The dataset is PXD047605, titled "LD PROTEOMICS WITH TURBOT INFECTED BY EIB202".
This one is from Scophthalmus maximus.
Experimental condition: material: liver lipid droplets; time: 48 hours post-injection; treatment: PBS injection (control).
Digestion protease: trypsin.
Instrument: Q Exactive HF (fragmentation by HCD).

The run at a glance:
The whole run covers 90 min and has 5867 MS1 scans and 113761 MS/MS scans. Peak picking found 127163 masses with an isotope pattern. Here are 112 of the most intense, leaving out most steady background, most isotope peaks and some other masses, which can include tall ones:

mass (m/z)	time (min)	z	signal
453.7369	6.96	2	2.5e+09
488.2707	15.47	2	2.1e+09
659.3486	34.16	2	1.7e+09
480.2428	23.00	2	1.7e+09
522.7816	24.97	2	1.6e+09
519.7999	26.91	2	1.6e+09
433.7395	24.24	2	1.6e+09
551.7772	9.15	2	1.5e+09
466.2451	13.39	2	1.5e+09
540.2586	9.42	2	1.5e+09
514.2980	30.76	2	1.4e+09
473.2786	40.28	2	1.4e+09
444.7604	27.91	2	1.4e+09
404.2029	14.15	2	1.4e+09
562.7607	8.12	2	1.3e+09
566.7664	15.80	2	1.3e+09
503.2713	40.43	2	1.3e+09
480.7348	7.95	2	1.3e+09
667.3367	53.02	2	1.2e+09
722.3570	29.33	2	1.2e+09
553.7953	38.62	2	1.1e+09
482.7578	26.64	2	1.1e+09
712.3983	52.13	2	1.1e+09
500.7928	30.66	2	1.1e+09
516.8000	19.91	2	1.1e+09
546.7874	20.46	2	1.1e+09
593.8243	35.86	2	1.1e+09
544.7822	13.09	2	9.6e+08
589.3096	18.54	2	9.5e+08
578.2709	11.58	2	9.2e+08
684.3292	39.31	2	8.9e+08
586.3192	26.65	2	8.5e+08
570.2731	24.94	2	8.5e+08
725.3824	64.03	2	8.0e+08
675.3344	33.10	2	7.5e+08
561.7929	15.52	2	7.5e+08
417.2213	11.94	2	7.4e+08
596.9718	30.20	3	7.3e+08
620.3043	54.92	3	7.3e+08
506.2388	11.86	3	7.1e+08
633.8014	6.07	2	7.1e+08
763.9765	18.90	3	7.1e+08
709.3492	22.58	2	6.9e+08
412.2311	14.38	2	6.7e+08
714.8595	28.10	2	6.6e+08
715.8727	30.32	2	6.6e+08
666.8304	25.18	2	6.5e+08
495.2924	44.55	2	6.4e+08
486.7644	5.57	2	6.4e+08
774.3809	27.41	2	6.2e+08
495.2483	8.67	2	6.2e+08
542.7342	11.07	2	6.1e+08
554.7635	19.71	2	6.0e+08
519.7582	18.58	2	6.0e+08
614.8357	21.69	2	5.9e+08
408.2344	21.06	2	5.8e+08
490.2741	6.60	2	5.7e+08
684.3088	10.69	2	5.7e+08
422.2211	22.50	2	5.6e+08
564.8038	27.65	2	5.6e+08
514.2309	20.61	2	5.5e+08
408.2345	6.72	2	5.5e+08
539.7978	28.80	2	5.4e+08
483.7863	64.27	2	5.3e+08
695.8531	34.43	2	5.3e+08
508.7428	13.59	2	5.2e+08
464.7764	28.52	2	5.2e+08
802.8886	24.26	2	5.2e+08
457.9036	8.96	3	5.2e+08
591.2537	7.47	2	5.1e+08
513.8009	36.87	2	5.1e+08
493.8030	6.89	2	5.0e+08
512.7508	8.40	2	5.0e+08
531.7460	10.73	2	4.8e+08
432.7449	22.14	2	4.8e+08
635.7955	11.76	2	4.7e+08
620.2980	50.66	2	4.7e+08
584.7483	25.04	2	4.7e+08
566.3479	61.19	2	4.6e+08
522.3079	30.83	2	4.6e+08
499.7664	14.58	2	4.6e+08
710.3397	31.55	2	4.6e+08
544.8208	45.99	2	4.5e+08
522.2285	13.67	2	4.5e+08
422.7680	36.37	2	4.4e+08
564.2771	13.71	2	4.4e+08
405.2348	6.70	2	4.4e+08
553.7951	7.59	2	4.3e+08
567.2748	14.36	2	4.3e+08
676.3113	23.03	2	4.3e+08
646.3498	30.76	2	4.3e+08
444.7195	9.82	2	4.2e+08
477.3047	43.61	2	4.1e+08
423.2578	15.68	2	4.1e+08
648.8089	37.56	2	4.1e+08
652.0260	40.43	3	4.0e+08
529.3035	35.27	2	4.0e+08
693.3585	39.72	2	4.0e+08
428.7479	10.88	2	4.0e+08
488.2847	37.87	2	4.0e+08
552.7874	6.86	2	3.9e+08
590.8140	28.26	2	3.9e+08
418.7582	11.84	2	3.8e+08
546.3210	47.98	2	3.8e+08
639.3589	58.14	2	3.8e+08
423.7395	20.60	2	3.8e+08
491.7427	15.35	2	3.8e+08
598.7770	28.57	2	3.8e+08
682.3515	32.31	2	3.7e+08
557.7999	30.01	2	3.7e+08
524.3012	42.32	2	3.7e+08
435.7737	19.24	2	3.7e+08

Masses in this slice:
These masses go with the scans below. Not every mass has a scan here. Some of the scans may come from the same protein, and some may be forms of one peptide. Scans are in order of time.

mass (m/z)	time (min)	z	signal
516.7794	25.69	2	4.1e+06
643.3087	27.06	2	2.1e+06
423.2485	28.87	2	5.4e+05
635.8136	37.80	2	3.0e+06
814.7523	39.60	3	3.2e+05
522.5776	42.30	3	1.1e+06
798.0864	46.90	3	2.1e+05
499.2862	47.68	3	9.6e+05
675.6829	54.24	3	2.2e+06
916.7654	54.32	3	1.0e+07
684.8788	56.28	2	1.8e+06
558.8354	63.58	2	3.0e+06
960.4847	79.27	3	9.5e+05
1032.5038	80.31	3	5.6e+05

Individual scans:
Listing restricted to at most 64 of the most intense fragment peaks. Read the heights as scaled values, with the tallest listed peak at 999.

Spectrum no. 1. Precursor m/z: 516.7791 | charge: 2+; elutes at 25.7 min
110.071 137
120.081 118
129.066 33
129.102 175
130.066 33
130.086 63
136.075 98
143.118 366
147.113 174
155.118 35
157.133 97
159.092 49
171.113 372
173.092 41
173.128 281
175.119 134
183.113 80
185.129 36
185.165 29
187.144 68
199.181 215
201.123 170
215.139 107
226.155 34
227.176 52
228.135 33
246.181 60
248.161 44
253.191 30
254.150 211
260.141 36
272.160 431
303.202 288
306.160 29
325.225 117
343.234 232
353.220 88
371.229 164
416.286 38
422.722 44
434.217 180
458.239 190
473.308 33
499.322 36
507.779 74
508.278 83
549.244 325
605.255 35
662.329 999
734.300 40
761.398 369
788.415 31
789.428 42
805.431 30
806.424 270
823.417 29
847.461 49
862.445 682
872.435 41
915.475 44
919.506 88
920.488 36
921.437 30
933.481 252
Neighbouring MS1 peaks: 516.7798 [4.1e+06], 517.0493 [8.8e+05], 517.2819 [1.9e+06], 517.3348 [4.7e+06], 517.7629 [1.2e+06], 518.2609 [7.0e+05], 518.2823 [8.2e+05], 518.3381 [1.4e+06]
Best hit: VATVLDQMR
Match confidence: very high, 99%
Ion assignments: 143.118: a(2); 171.113: b(2); 173.092: internal-AT; 173.128: internal-TV-CO; 175.119: y(1); 183.113: internal-TV-H2O; 201.123: internal-TV; 254.150: b(3)-H2O; 272.160: b(3); 306.160: y(2); 343.234: a(4); 353.220: b(4)-H2O; 371.229: b(4); 422.722: y(7)-H2O^2+; 434.217: y(3); 458.239: y(8)-H2O^2+; 507.779: parent-H2O^2+; 508.278: parent-H2O^2+ 13C; 549.244: y(4); 662.329: y(5); 761.398: y(6); 862.445: y(7); 915.475: y(8)-H2O; 933.481: y(8)

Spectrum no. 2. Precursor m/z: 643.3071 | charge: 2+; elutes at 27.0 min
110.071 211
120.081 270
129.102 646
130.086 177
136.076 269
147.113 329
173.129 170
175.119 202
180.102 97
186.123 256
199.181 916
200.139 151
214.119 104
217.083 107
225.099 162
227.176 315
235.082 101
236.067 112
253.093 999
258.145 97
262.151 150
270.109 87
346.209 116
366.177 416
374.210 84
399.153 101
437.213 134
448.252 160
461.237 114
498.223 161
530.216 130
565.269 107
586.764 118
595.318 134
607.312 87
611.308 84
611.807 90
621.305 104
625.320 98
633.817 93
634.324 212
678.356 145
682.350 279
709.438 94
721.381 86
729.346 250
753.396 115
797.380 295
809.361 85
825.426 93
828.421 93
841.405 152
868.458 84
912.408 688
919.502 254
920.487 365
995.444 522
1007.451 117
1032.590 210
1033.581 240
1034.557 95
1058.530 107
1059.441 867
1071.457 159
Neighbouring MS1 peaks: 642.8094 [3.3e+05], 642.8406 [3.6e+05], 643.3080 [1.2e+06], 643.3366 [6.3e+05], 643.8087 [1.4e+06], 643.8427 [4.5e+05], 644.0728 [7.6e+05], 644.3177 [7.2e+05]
Best hit: LIM[Oxidation]DDSFSVSR
Match confidence: very high, 99%
Ion assignments: 120.081: immonium F; 175.119: y(1); 199.181: a(2); 227.176: b(2); 262.151: y(2); 374.210: b(3); 448.252: y(4); 586.764: y(10)^2+; 595.318: y(5); 611.308: parent-CH4SO^2+; 611.807: parent-CH4SO^2+ 13C; 682.350: y(6); 797.380: y(7); 912.408: y(8); 995.444: y(9)-CH4SO; 1059.441: y(9)
Probable co-eluting peptide: DHLAQLFNAQK (2+), giving 147.113: y(1); 253.093: b(2); 346.209: y(3); 366.177: b(3); 437.213: b(4); 565.269: b(5); 678.356: b(6); 825.426: b(7); 919.502: y(8); 1032.590: y(9)

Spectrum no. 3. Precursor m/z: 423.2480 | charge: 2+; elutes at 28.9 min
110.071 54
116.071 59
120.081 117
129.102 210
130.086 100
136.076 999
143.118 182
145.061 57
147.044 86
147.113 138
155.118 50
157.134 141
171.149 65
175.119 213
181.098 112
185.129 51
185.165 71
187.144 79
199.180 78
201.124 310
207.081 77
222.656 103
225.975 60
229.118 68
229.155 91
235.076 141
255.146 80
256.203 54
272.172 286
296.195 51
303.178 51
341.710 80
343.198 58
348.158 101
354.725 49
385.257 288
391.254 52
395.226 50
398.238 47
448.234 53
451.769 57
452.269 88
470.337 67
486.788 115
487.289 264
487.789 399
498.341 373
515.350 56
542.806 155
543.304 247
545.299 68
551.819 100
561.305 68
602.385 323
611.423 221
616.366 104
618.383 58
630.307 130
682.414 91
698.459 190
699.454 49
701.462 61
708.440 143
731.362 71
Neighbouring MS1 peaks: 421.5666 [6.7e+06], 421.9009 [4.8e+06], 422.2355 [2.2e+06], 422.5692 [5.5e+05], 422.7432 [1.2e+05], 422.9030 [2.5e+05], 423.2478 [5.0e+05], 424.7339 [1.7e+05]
Best hit: M[Oxidation]SLLIPR
Match confidence: very high, 99%
Ion assignments: 175.119: y(1); 207.081: a(2); 235.076: b(2); 255.146: y(2)-NH3; 272.172: y(2); 348.158: b(3); 385.257: y(3); 498.341: y(4); 611.423: y(5); 698.459: y(6)

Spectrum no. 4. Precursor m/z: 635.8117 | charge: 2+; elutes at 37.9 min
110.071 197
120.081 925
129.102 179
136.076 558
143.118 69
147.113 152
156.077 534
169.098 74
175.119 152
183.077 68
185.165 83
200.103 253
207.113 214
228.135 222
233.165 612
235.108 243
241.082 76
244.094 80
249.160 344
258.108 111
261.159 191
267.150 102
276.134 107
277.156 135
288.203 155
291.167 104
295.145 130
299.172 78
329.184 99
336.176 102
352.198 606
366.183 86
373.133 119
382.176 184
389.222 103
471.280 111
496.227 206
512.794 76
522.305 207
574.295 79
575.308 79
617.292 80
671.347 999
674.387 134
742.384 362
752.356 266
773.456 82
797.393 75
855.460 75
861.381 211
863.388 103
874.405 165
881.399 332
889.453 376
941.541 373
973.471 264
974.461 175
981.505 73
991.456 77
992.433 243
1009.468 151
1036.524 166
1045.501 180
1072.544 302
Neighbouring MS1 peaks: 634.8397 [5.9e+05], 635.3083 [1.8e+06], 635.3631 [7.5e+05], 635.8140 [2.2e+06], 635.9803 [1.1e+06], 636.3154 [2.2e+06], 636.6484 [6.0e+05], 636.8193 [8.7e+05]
Best hit: AYFFAPGAAAER
Match confidence: very high, 99%
Ion assignments: 120.081: immonium F; 136.076: immonium Y; 175.119: y(1); 200.103: internal-GAA; 207.113: a(2); 235.108: b(2); 336.176: y(7)^2+; 366.183: internal-FFA; 382.176: b(3); 574.295: y(6); 671.347: y(7); 742.384: y(8); 889.453: y(9); 1036.524: y(10)

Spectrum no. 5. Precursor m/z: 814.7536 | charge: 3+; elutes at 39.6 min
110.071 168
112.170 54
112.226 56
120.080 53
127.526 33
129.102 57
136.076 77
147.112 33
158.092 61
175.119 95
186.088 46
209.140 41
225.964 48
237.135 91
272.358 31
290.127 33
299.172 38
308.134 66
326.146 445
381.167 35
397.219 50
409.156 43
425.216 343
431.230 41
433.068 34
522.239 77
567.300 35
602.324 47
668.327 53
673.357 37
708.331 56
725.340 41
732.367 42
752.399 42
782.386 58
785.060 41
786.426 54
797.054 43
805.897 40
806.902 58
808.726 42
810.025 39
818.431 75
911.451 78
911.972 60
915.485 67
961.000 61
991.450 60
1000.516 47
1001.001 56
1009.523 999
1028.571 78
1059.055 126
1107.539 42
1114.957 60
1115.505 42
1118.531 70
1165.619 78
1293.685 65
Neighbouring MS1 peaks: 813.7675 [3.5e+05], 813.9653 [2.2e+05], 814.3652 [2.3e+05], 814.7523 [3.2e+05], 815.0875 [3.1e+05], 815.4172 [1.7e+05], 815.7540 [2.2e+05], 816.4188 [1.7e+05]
Best hit: STHVPVGEDQVQHLELAQDLAR
Match confidence: very high, 99%
Ion assignments: 110.071: immonium H; 158.092: y(1)-NH3; 175.119: y(1); 209.140: internal-HV-CO; 237.135: internal-HV; 308.134: b(3)-H2O; 326.146: b(3); 397.219: a(4); 425.216: b(4); 602.324: y(5); 673.357: y(6); 752.399: y(13)-NH3^2+; 818.431: y(14)^2+; 911.451: y(16)^2+; 911.972: b(17)-H2O^2+; 915.485: y(8); 961.000: y(17)^2+; 1000.516: y(18)-H2O^2+; 1001.001: y(18)-NH3^2+; 1009.523: y(18)^2+; 1028.571: y(9); 1059.055: y(19)^2+; 1165.619: y(10); 1293.685: y(11)

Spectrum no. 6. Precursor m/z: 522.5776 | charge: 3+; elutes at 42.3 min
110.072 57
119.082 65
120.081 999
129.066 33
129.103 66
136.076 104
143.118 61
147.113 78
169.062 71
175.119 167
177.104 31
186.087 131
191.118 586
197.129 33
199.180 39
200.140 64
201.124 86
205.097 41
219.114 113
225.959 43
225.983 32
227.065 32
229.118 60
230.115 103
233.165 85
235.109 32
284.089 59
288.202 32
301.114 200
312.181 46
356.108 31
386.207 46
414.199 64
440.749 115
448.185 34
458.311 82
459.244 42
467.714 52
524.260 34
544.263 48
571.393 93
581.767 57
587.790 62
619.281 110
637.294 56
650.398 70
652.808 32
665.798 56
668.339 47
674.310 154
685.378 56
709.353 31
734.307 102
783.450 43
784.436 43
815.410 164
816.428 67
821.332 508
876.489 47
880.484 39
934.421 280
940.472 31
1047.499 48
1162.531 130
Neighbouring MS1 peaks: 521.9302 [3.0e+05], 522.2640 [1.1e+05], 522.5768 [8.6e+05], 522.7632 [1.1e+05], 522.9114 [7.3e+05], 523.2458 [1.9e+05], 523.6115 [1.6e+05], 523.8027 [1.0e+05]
Best hit: AFGQDLLSDC[Carbamidomethyl]FHR
Match confidence: very high, 99%
Ion assignments: 110.072: immonium H; 120.081: immonium F; 175.119: y(1); 177.104: internal-FG-CO; 186.087: internal-GQ; 191.118: a(2); 201.124: internal-LS; 205.097: internal-FG; 219.114: b(2); 229.118: internal-DL; 301.114: internal-GQD; 312.181: y(2); 414.199: internal-GQDL; 448.185: internal-FGQD; 459.244: y(3); 467.714: y(7)^2+; 524.260: y(8)^2+; 581.767: y(9)^2+; 619.281: y(4); 637.294: y(10)-NH3^2+; 665.798: y(11)-NH3^2+; 674.310: y(11)^2+; 734.307: y(5); 821.332: y(6); 934.421: y(7); 1047.499: y(8); 1162.531: y(9)

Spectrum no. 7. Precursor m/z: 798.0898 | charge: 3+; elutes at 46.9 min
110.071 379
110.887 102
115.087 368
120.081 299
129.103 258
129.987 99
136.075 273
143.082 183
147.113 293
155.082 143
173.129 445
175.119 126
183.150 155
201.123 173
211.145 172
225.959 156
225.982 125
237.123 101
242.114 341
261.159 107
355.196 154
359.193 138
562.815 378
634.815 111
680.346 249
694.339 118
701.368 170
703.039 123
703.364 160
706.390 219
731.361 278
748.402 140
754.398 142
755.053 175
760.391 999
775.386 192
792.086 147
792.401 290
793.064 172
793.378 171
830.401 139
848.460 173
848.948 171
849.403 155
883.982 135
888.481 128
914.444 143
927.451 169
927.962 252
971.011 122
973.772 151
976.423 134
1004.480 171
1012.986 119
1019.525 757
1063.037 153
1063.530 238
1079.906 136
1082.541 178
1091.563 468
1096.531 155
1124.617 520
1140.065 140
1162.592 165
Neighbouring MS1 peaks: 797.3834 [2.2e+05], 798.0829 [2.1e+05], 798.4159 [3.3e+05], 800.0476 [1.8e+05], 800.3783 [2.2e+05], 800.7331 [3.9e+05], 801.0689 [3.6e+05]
Best hit: IPGSPSSATVSFHPAHISSIFPR
Match confidence: high, 90%
Ion assignments: 110.071: immonium H; 120.081: immonium F; 175.119: y(1); 183.150: a(2); 211.145: b(2); 242.114: internal-PGS; 355.196: b(4); 359.193: internal-SATV; 562.815: y(10)^2+; 634.815: b(13)^2+; 706.390: y(6); 748.402: y(13)^2+; 760.391: y(22)^3+; 792.086: parent-H2O^3+; 792.401: parent-NH3^3+; 848.460: y(15)^2+; 883.982: y(16)^2+; 971.011: y(18)^2+; 1019.525: y(19)^2+; 1063.037: y(20)^2+; 1063.530: y(20)^2+ 13C; 1082.541: y(21)-H2O^2+; 1091.563: y(21)^2+; 1124.617: y(10); 1140.065: y(22)^2+

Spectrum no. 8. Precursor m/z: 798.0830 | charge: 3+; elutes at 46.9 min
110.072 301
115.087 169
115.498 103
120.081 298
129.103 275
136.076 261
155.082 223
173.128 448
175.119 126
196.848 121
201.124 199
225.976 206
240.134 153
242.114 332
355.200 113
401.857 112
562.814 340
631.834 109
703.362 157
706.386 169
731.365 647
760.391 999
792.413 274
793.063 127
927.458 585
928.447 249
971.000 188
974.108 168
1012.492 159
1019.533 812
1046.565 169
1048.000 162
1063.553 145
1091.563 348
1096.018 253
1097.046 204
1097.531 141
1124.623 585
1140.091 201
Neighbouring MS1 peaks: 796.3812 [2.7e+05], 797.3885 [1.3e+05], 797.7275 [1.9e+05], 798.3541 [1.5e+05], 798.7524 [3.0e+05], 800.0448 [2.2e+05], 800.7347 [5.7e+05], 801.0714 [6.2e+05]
Same precursor as scan 7 and at about the same time. The peaks in common include scan 7's y(1), y(6), y(10), y(10)^2+, y(18)^2+, y(19)^2+, y(21)^2+ and y(22)^3+.
Best hit: IPGSPSSATVSFHPAHISSIFPR
Match confidence: high, 90%
Ion assignments: 110.072: immonium H; 120.081: immonium F; 175.119: y(1); 242.114: internal-PGS; 355.200: b(4); 562.814: y(10)^2+; 706.386: y(6); 760.391: y(22)^3+; 792.413: parent-NH3^3+; 971.000: y(18)^2+; 1019.533: y(19)^2+; 1091.563: y(21)^2+; 1124.623: y(10); 1140.091: y(22)^2+

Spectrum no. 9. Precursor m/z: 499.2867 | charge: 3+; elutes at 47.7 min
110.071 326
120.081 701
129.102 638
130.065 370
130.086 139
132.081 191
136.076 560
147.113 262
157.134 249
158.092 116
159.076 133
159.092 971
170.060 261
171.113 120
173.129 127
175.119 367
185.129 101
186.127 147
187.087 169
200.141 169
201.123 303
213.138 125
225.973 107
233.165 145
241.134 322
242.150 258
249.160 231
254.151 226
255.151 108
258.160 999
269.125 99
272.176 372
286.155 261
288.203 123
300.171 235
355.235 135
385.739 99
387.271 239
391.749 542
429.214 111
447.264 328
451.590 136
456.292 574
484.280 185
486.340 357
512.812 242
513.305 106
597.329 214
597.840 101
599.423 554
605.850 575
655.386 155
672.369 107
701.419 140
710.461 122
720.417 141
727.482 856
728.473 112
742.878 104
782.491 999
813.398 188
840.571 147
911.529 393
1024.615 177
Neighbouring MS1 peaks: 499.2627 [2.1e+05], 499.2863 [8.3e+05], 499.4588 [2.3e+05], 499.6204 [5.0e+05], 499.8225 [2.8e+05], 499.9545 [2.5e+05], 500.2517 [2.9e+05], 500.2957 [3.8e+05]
Best hit: WVWLEPTKPIAR
Match confidence: very high, 99%
Ion assignments: 158.092: y(1)-NH3; 159.092: immonium W; 175.119: y(1); 258.160: a(2); 286.155: b(2); 391.749: y(7)^2+; 429.214: internal-WLE; 447.264: y(8)-H2O^2+; 456.292: y(4); 512.812: y(9)^2+; 605.850: y(10)^2+; 655.386: y(11)^2+; 782.491: y(7); 911.529: y(8); 1024.615: y(9)

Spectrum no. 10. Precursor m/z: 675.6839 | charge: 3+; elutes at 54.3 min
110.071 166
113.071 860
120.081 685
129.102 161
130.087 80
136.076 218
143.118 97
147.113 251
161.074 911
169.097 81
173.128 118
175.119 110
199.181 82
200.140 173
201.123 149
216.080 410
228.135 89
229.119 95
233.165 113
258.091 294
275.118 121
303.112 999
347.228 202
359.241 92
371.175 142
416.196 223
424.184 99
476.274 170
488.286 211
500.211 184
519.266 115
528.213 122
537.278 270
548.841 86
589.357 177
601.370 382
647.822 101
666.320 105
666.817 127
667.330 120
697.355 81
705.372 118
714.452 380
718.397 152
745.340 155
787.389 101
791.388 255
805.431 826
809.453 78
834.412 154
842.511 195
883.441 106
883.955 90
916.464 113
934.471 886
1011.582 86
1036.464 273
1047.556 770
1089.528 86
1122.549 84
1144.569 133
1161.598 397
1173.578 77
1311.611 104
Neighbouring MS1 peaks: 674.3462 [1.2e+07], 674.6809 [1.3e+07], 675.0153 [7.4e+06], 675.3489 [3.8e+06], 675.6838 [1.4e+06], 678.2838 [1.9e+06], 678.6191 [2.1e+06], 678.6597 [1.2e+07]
Best hit: HLGQTPAESDFQILEIAR
Match confidence: very high, 99%
Ion assignments: 110.071: immonium H; 120.081: immonium F; 175.119: y(1); 359.241: y(3); 488.286: y(4); 519.266: b(5)-H2O; 537.278: b(5); 601.370: y(5); 705.372: b(7); 714.452: y(6); 834.412: b(8); 842.511: y(7); 1036.464: b(10); 1311.611: b(12)

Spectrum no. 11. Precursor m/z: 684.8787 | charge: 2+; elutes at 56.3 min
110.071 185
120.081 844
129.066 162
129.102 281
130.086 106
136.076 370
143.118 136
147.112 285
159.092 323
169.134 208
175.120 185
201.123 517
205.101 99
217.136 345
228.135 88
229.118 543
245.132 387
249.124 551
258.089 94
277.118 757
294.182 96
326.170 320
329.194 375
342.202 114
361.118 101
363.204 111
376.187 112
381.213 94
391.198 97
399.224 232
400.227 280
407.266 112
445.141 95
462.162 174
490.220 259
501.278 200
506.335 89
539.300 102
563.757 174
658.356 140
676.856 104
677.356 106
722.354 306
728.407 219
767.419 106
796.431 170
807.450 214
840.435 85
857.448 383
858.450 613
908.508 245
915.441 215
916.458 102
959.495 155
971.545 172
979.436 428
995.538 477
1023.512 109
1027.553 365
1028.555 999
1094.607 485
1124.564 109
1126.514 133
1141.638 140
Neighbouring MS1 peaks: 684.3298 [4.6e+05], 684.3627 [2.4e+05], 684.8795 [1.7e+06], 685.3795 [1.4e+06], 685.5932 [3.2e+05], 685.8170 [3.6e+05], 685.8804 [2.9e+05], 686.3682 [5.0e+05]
Best hit: DLIGIENLTAPGR
Match confidence: very high, 99%
Ion assignments: 175.120: y(1); 201.123: a(2); 229.118: b(2); 329.194: y(3); 342.202: b(3); 381.213: b(4)-H2O; 399.224: b(4); 400.227: y(4); 501.278: y(5); 728.407: y(7); 857.448: y(8); 1027.553: y(10)
Probable co-eluting peptide: FEVSTDSVVLFK (2+), giving 147.112: y(1); 277.118: b(2); 294.182: y(2); 376.187: b(3); 407.266: y(3); 506.335: y(4); 908.508: y(8); 995.538: y(9); 1094.607: y(10)

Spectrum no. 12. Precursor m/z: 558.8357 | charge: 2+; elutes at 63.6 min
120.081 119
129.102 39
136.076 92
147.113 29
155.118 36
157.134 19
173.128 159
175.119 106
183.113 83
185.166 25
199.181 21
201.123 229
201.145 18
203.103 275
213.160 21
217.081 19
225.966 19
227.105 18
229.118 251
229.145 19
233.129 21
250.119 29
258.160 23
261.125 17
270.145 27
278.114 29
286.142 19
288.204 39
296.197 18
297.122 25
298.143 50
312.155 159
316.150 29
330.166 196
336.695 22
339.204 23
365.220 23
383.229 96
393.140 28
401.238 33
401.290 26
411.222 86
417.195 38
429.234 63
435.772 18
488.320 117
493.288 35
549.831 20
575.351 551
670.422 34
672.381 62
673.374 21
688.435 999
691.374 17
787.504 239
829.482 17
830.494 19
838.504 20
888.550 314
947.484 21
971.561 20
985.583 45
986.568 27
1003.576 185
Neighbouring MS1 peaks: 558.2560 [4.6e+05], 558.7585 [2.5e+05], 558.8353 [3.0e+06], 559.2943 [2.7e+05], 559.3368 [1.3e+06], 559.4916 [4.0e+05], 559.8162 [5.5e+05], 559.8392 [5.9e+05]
Best hit: LDTVLSSLLR
Match confidence: very high, 99%
Ion assignments: 175.119: y(1); 185.166: internal-VL-CO; 201.123: a(2); 213.160: internal-VL; 217.081: internal-DT; 229.118: b(2); 288.204: y(2); 298.143: internal-DTV-H2O; 312.155: b(3)-H2O; 316.150: internal-DTV; 330.166: b(3); 401.238: a(4); 401.290: y(3); 411.222: b(4)-H2O; 429.234: b(4); 435.772: y(8)-H2O^2+; 488.320: y(4); 493.288: y(9)-H2O^2+; 549.831: parent-H2O^2+; 575.351: y(5); 670.422: y(6)-H2O; 688.435: y(6); 787.504: y(7); 888.550: y(8); 1003.576: y(9)

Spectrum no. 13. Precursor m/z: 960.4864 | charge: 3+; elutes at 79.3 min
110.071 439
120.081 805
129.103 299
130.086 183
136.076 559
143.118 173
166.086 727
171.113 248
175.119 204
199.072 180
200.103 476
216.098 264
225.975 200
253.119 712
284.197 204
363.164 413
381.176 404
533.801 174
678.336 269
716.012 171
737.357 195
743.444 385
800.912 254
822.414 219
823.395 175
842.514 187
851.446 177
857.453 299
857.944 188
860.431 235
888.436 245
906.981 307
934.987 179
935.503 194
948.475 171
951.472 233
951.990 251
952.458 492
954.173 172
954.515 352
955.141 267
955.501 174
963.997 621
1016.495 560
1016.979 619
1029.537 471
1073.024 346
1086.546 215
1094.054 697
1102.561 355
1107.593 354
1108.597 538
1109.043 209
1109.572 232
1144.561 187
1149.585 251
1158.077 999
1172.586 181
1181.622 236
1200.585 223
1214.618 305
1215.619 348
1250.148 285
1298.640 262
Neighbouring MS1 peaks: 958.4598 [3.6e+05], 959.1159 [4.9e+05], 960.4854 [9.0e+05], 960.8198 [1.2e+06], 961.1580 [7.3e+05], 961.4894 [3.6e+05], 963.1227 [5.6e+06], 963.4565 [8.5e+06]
Best hit: IGLPLTDQPLHHDYIVNMEQLAQSF
Match confidence: very high, 99%
Ion assignments: 110.071: immonium H; 120.081: immonium F; 136.076: immonium Y; 143.118: a(2); 166.086: y(1); 171.113: b(2); 200.103: internal-AQ; 216.098: internal-QS; 253.119: y(2); 284.197: b(3); 363.164: y(3)-H2O; 381.176: y(3); 800.912: b(14)^2+; 822.414: y(7); 857.453: b(15)^2+; 906.981: b(16)^2+; 935.503: b(9); 955.501: b(17)-NH3^2+; 963.997: b(17)^2+; 1029.537: b(18)^2+; 1094.054: b(19)^2+; 1149.585: b(20)-NH3^2+; 1158.077: b(20)^2+; 1214.618: b(21)^2+; 1250.148: b(22)^2+; 1298.640: y(22)^2+

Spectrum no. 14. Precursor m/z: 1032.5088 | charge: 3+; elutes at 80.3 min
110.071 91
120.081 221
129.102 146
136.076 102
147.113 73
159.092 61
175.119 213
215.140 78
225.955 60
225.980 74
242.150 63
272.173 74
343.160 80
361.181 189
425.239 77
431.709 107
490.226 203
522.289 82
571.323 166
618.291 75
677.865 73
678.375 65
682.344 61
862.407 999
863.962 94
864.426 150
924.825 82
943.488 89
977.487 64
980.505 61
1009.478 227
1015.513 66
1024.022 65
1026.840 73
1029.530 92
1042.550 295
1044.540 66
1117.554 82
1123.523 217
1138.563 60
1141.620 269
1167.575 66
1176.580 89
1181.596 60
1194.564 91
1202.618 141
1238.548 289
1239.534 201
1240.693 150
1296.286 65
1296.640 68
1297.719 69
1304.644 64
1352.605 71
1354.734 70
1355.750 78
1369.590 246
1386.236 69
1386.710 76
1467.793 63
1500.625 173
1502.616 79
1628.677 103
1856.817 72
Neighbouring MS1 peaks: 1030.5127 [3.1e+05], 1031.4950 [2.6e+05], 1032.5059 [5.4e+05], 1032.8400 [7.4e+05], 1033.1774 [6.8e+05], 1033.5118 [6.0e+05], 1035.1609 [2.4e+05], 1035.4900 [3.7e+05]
Best hit: LDNFKPDLVVVGGLQMMDNFPFQEGER
Match confidence: very high, 99%
Ion assignments: 120.081: immonium F; 175.119: y(1); 242.150: internal-LQ; 343.160: b(3); 361.181: y(3); 425.239: internal-PDLV; 431.709: y(7)^2+; 490.226: b(4); 571.323: b(10)^2+; 618.291: y(5); 677.865: b(13)^2+; 862.407: y(7); 863.962: b(16)^2+; 943.488: b(8); 1009.478: y(8); 1026.840: parent-NH3^3+; 1042.550: b(9); 1117.554: b(20)^2+; 1123.523: y(9); 1141.620: b(10); 1238.548: y(10); 1240.693: b(11); 1297.719: b(12); 1354.734: b(13); 1369.590: y(11); 1467.793: b(14); 1500.625: y(12); 1628.677: y(13)

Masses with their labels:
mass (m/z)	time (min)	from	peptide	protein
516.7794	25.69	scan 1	VATVLDQMR	Putative ADP-dependent glucokinase-like (A0A2U9BCR4)
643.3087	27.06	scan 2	LIM[Oxidation]DDSFSVSR	Putative ADP-dependent glucokinase-like (A0A2U9BCR4)
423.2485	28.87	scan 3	M[Oxidation]SLLIPR	FERM, ARHGEF and pleckstrin domain-containing protein 2 (A0A2U9C5X9)
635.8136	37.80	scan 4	AYFFAPGAAAER	Putative ADP-dependent glucokinase-like (A0A2U9BCR4)
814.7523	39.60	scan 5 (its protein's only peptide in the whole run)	STHVPVGEDQVQHLELAQDLAR	tryptophan--tRNA ligase (A0A6A4S1H0) (rests on one peptide)
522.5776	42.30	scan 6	AFGQDLLSDC[Carbamidomethyl]FHR	FERM, ARHGEF and pleckstrin domain-containing protein 2 (A0A2U9C5X9)
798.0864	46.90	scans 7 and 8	IPGSPSSATVSFHPAHISSIFPR	FERM, ARHGEF and pleckstrin domain-containing protein 2 (A0A2U9C5X9)
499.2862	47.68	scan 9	WVWLEPTKPIAR	FERM, ARHGEF and pleckstrin domain-containing protein 2 (A0A2U9C5X9)
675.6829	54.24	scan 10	HLGQTPAESDFQILEIAR	FERM, ARHGEF and pleckstrin domain-containing protein 2 (A0A2U9C5X9)
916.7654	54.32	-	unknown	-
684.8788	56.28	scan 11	DLIGIENLTAPGR	FERM, ARHGEF and pleckstrin domain-containing protein 2 (A0A2U9C5X9)
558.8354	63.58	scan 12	LDTVLSSLLR	Putative ADP-dependent glucokinase-like (A0A2U9BCR4)
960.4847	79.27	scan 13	IGLPLTDQPLHHDYIVNMEQLAQSF	Putative ADP-dependent glucokinase-like (A0A2U9BCR4)
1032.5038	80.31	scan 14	LDNFKPDLVVVGGLQMMDNFPFQEGER	Putative ADP-dependent glucokinase-like (A0A2U9BCR4)

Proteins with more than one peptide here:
- Scans 1, 2, 4, 12, 13 and 14: 6 peptides of Putative ADP-dependent glucokinase-like (F2P81_004676, A0A2U9BCR4). These scans cover residues 39-48, 84-120, 237-263, 339-347 and 422-432 of its 487 residues.
- Scans 3, 6, 7, 8, 9, 10 and 11: 6 peptides of FERM, ARHGEF and pleckstrin domain-containing protein 2 (SMAX5B_007896, A0A2U9C5X9). These scans cover residues 71-83, 103-114, 214-231, 403-425, 757-769 and 1046-1052 of its 1061 residues.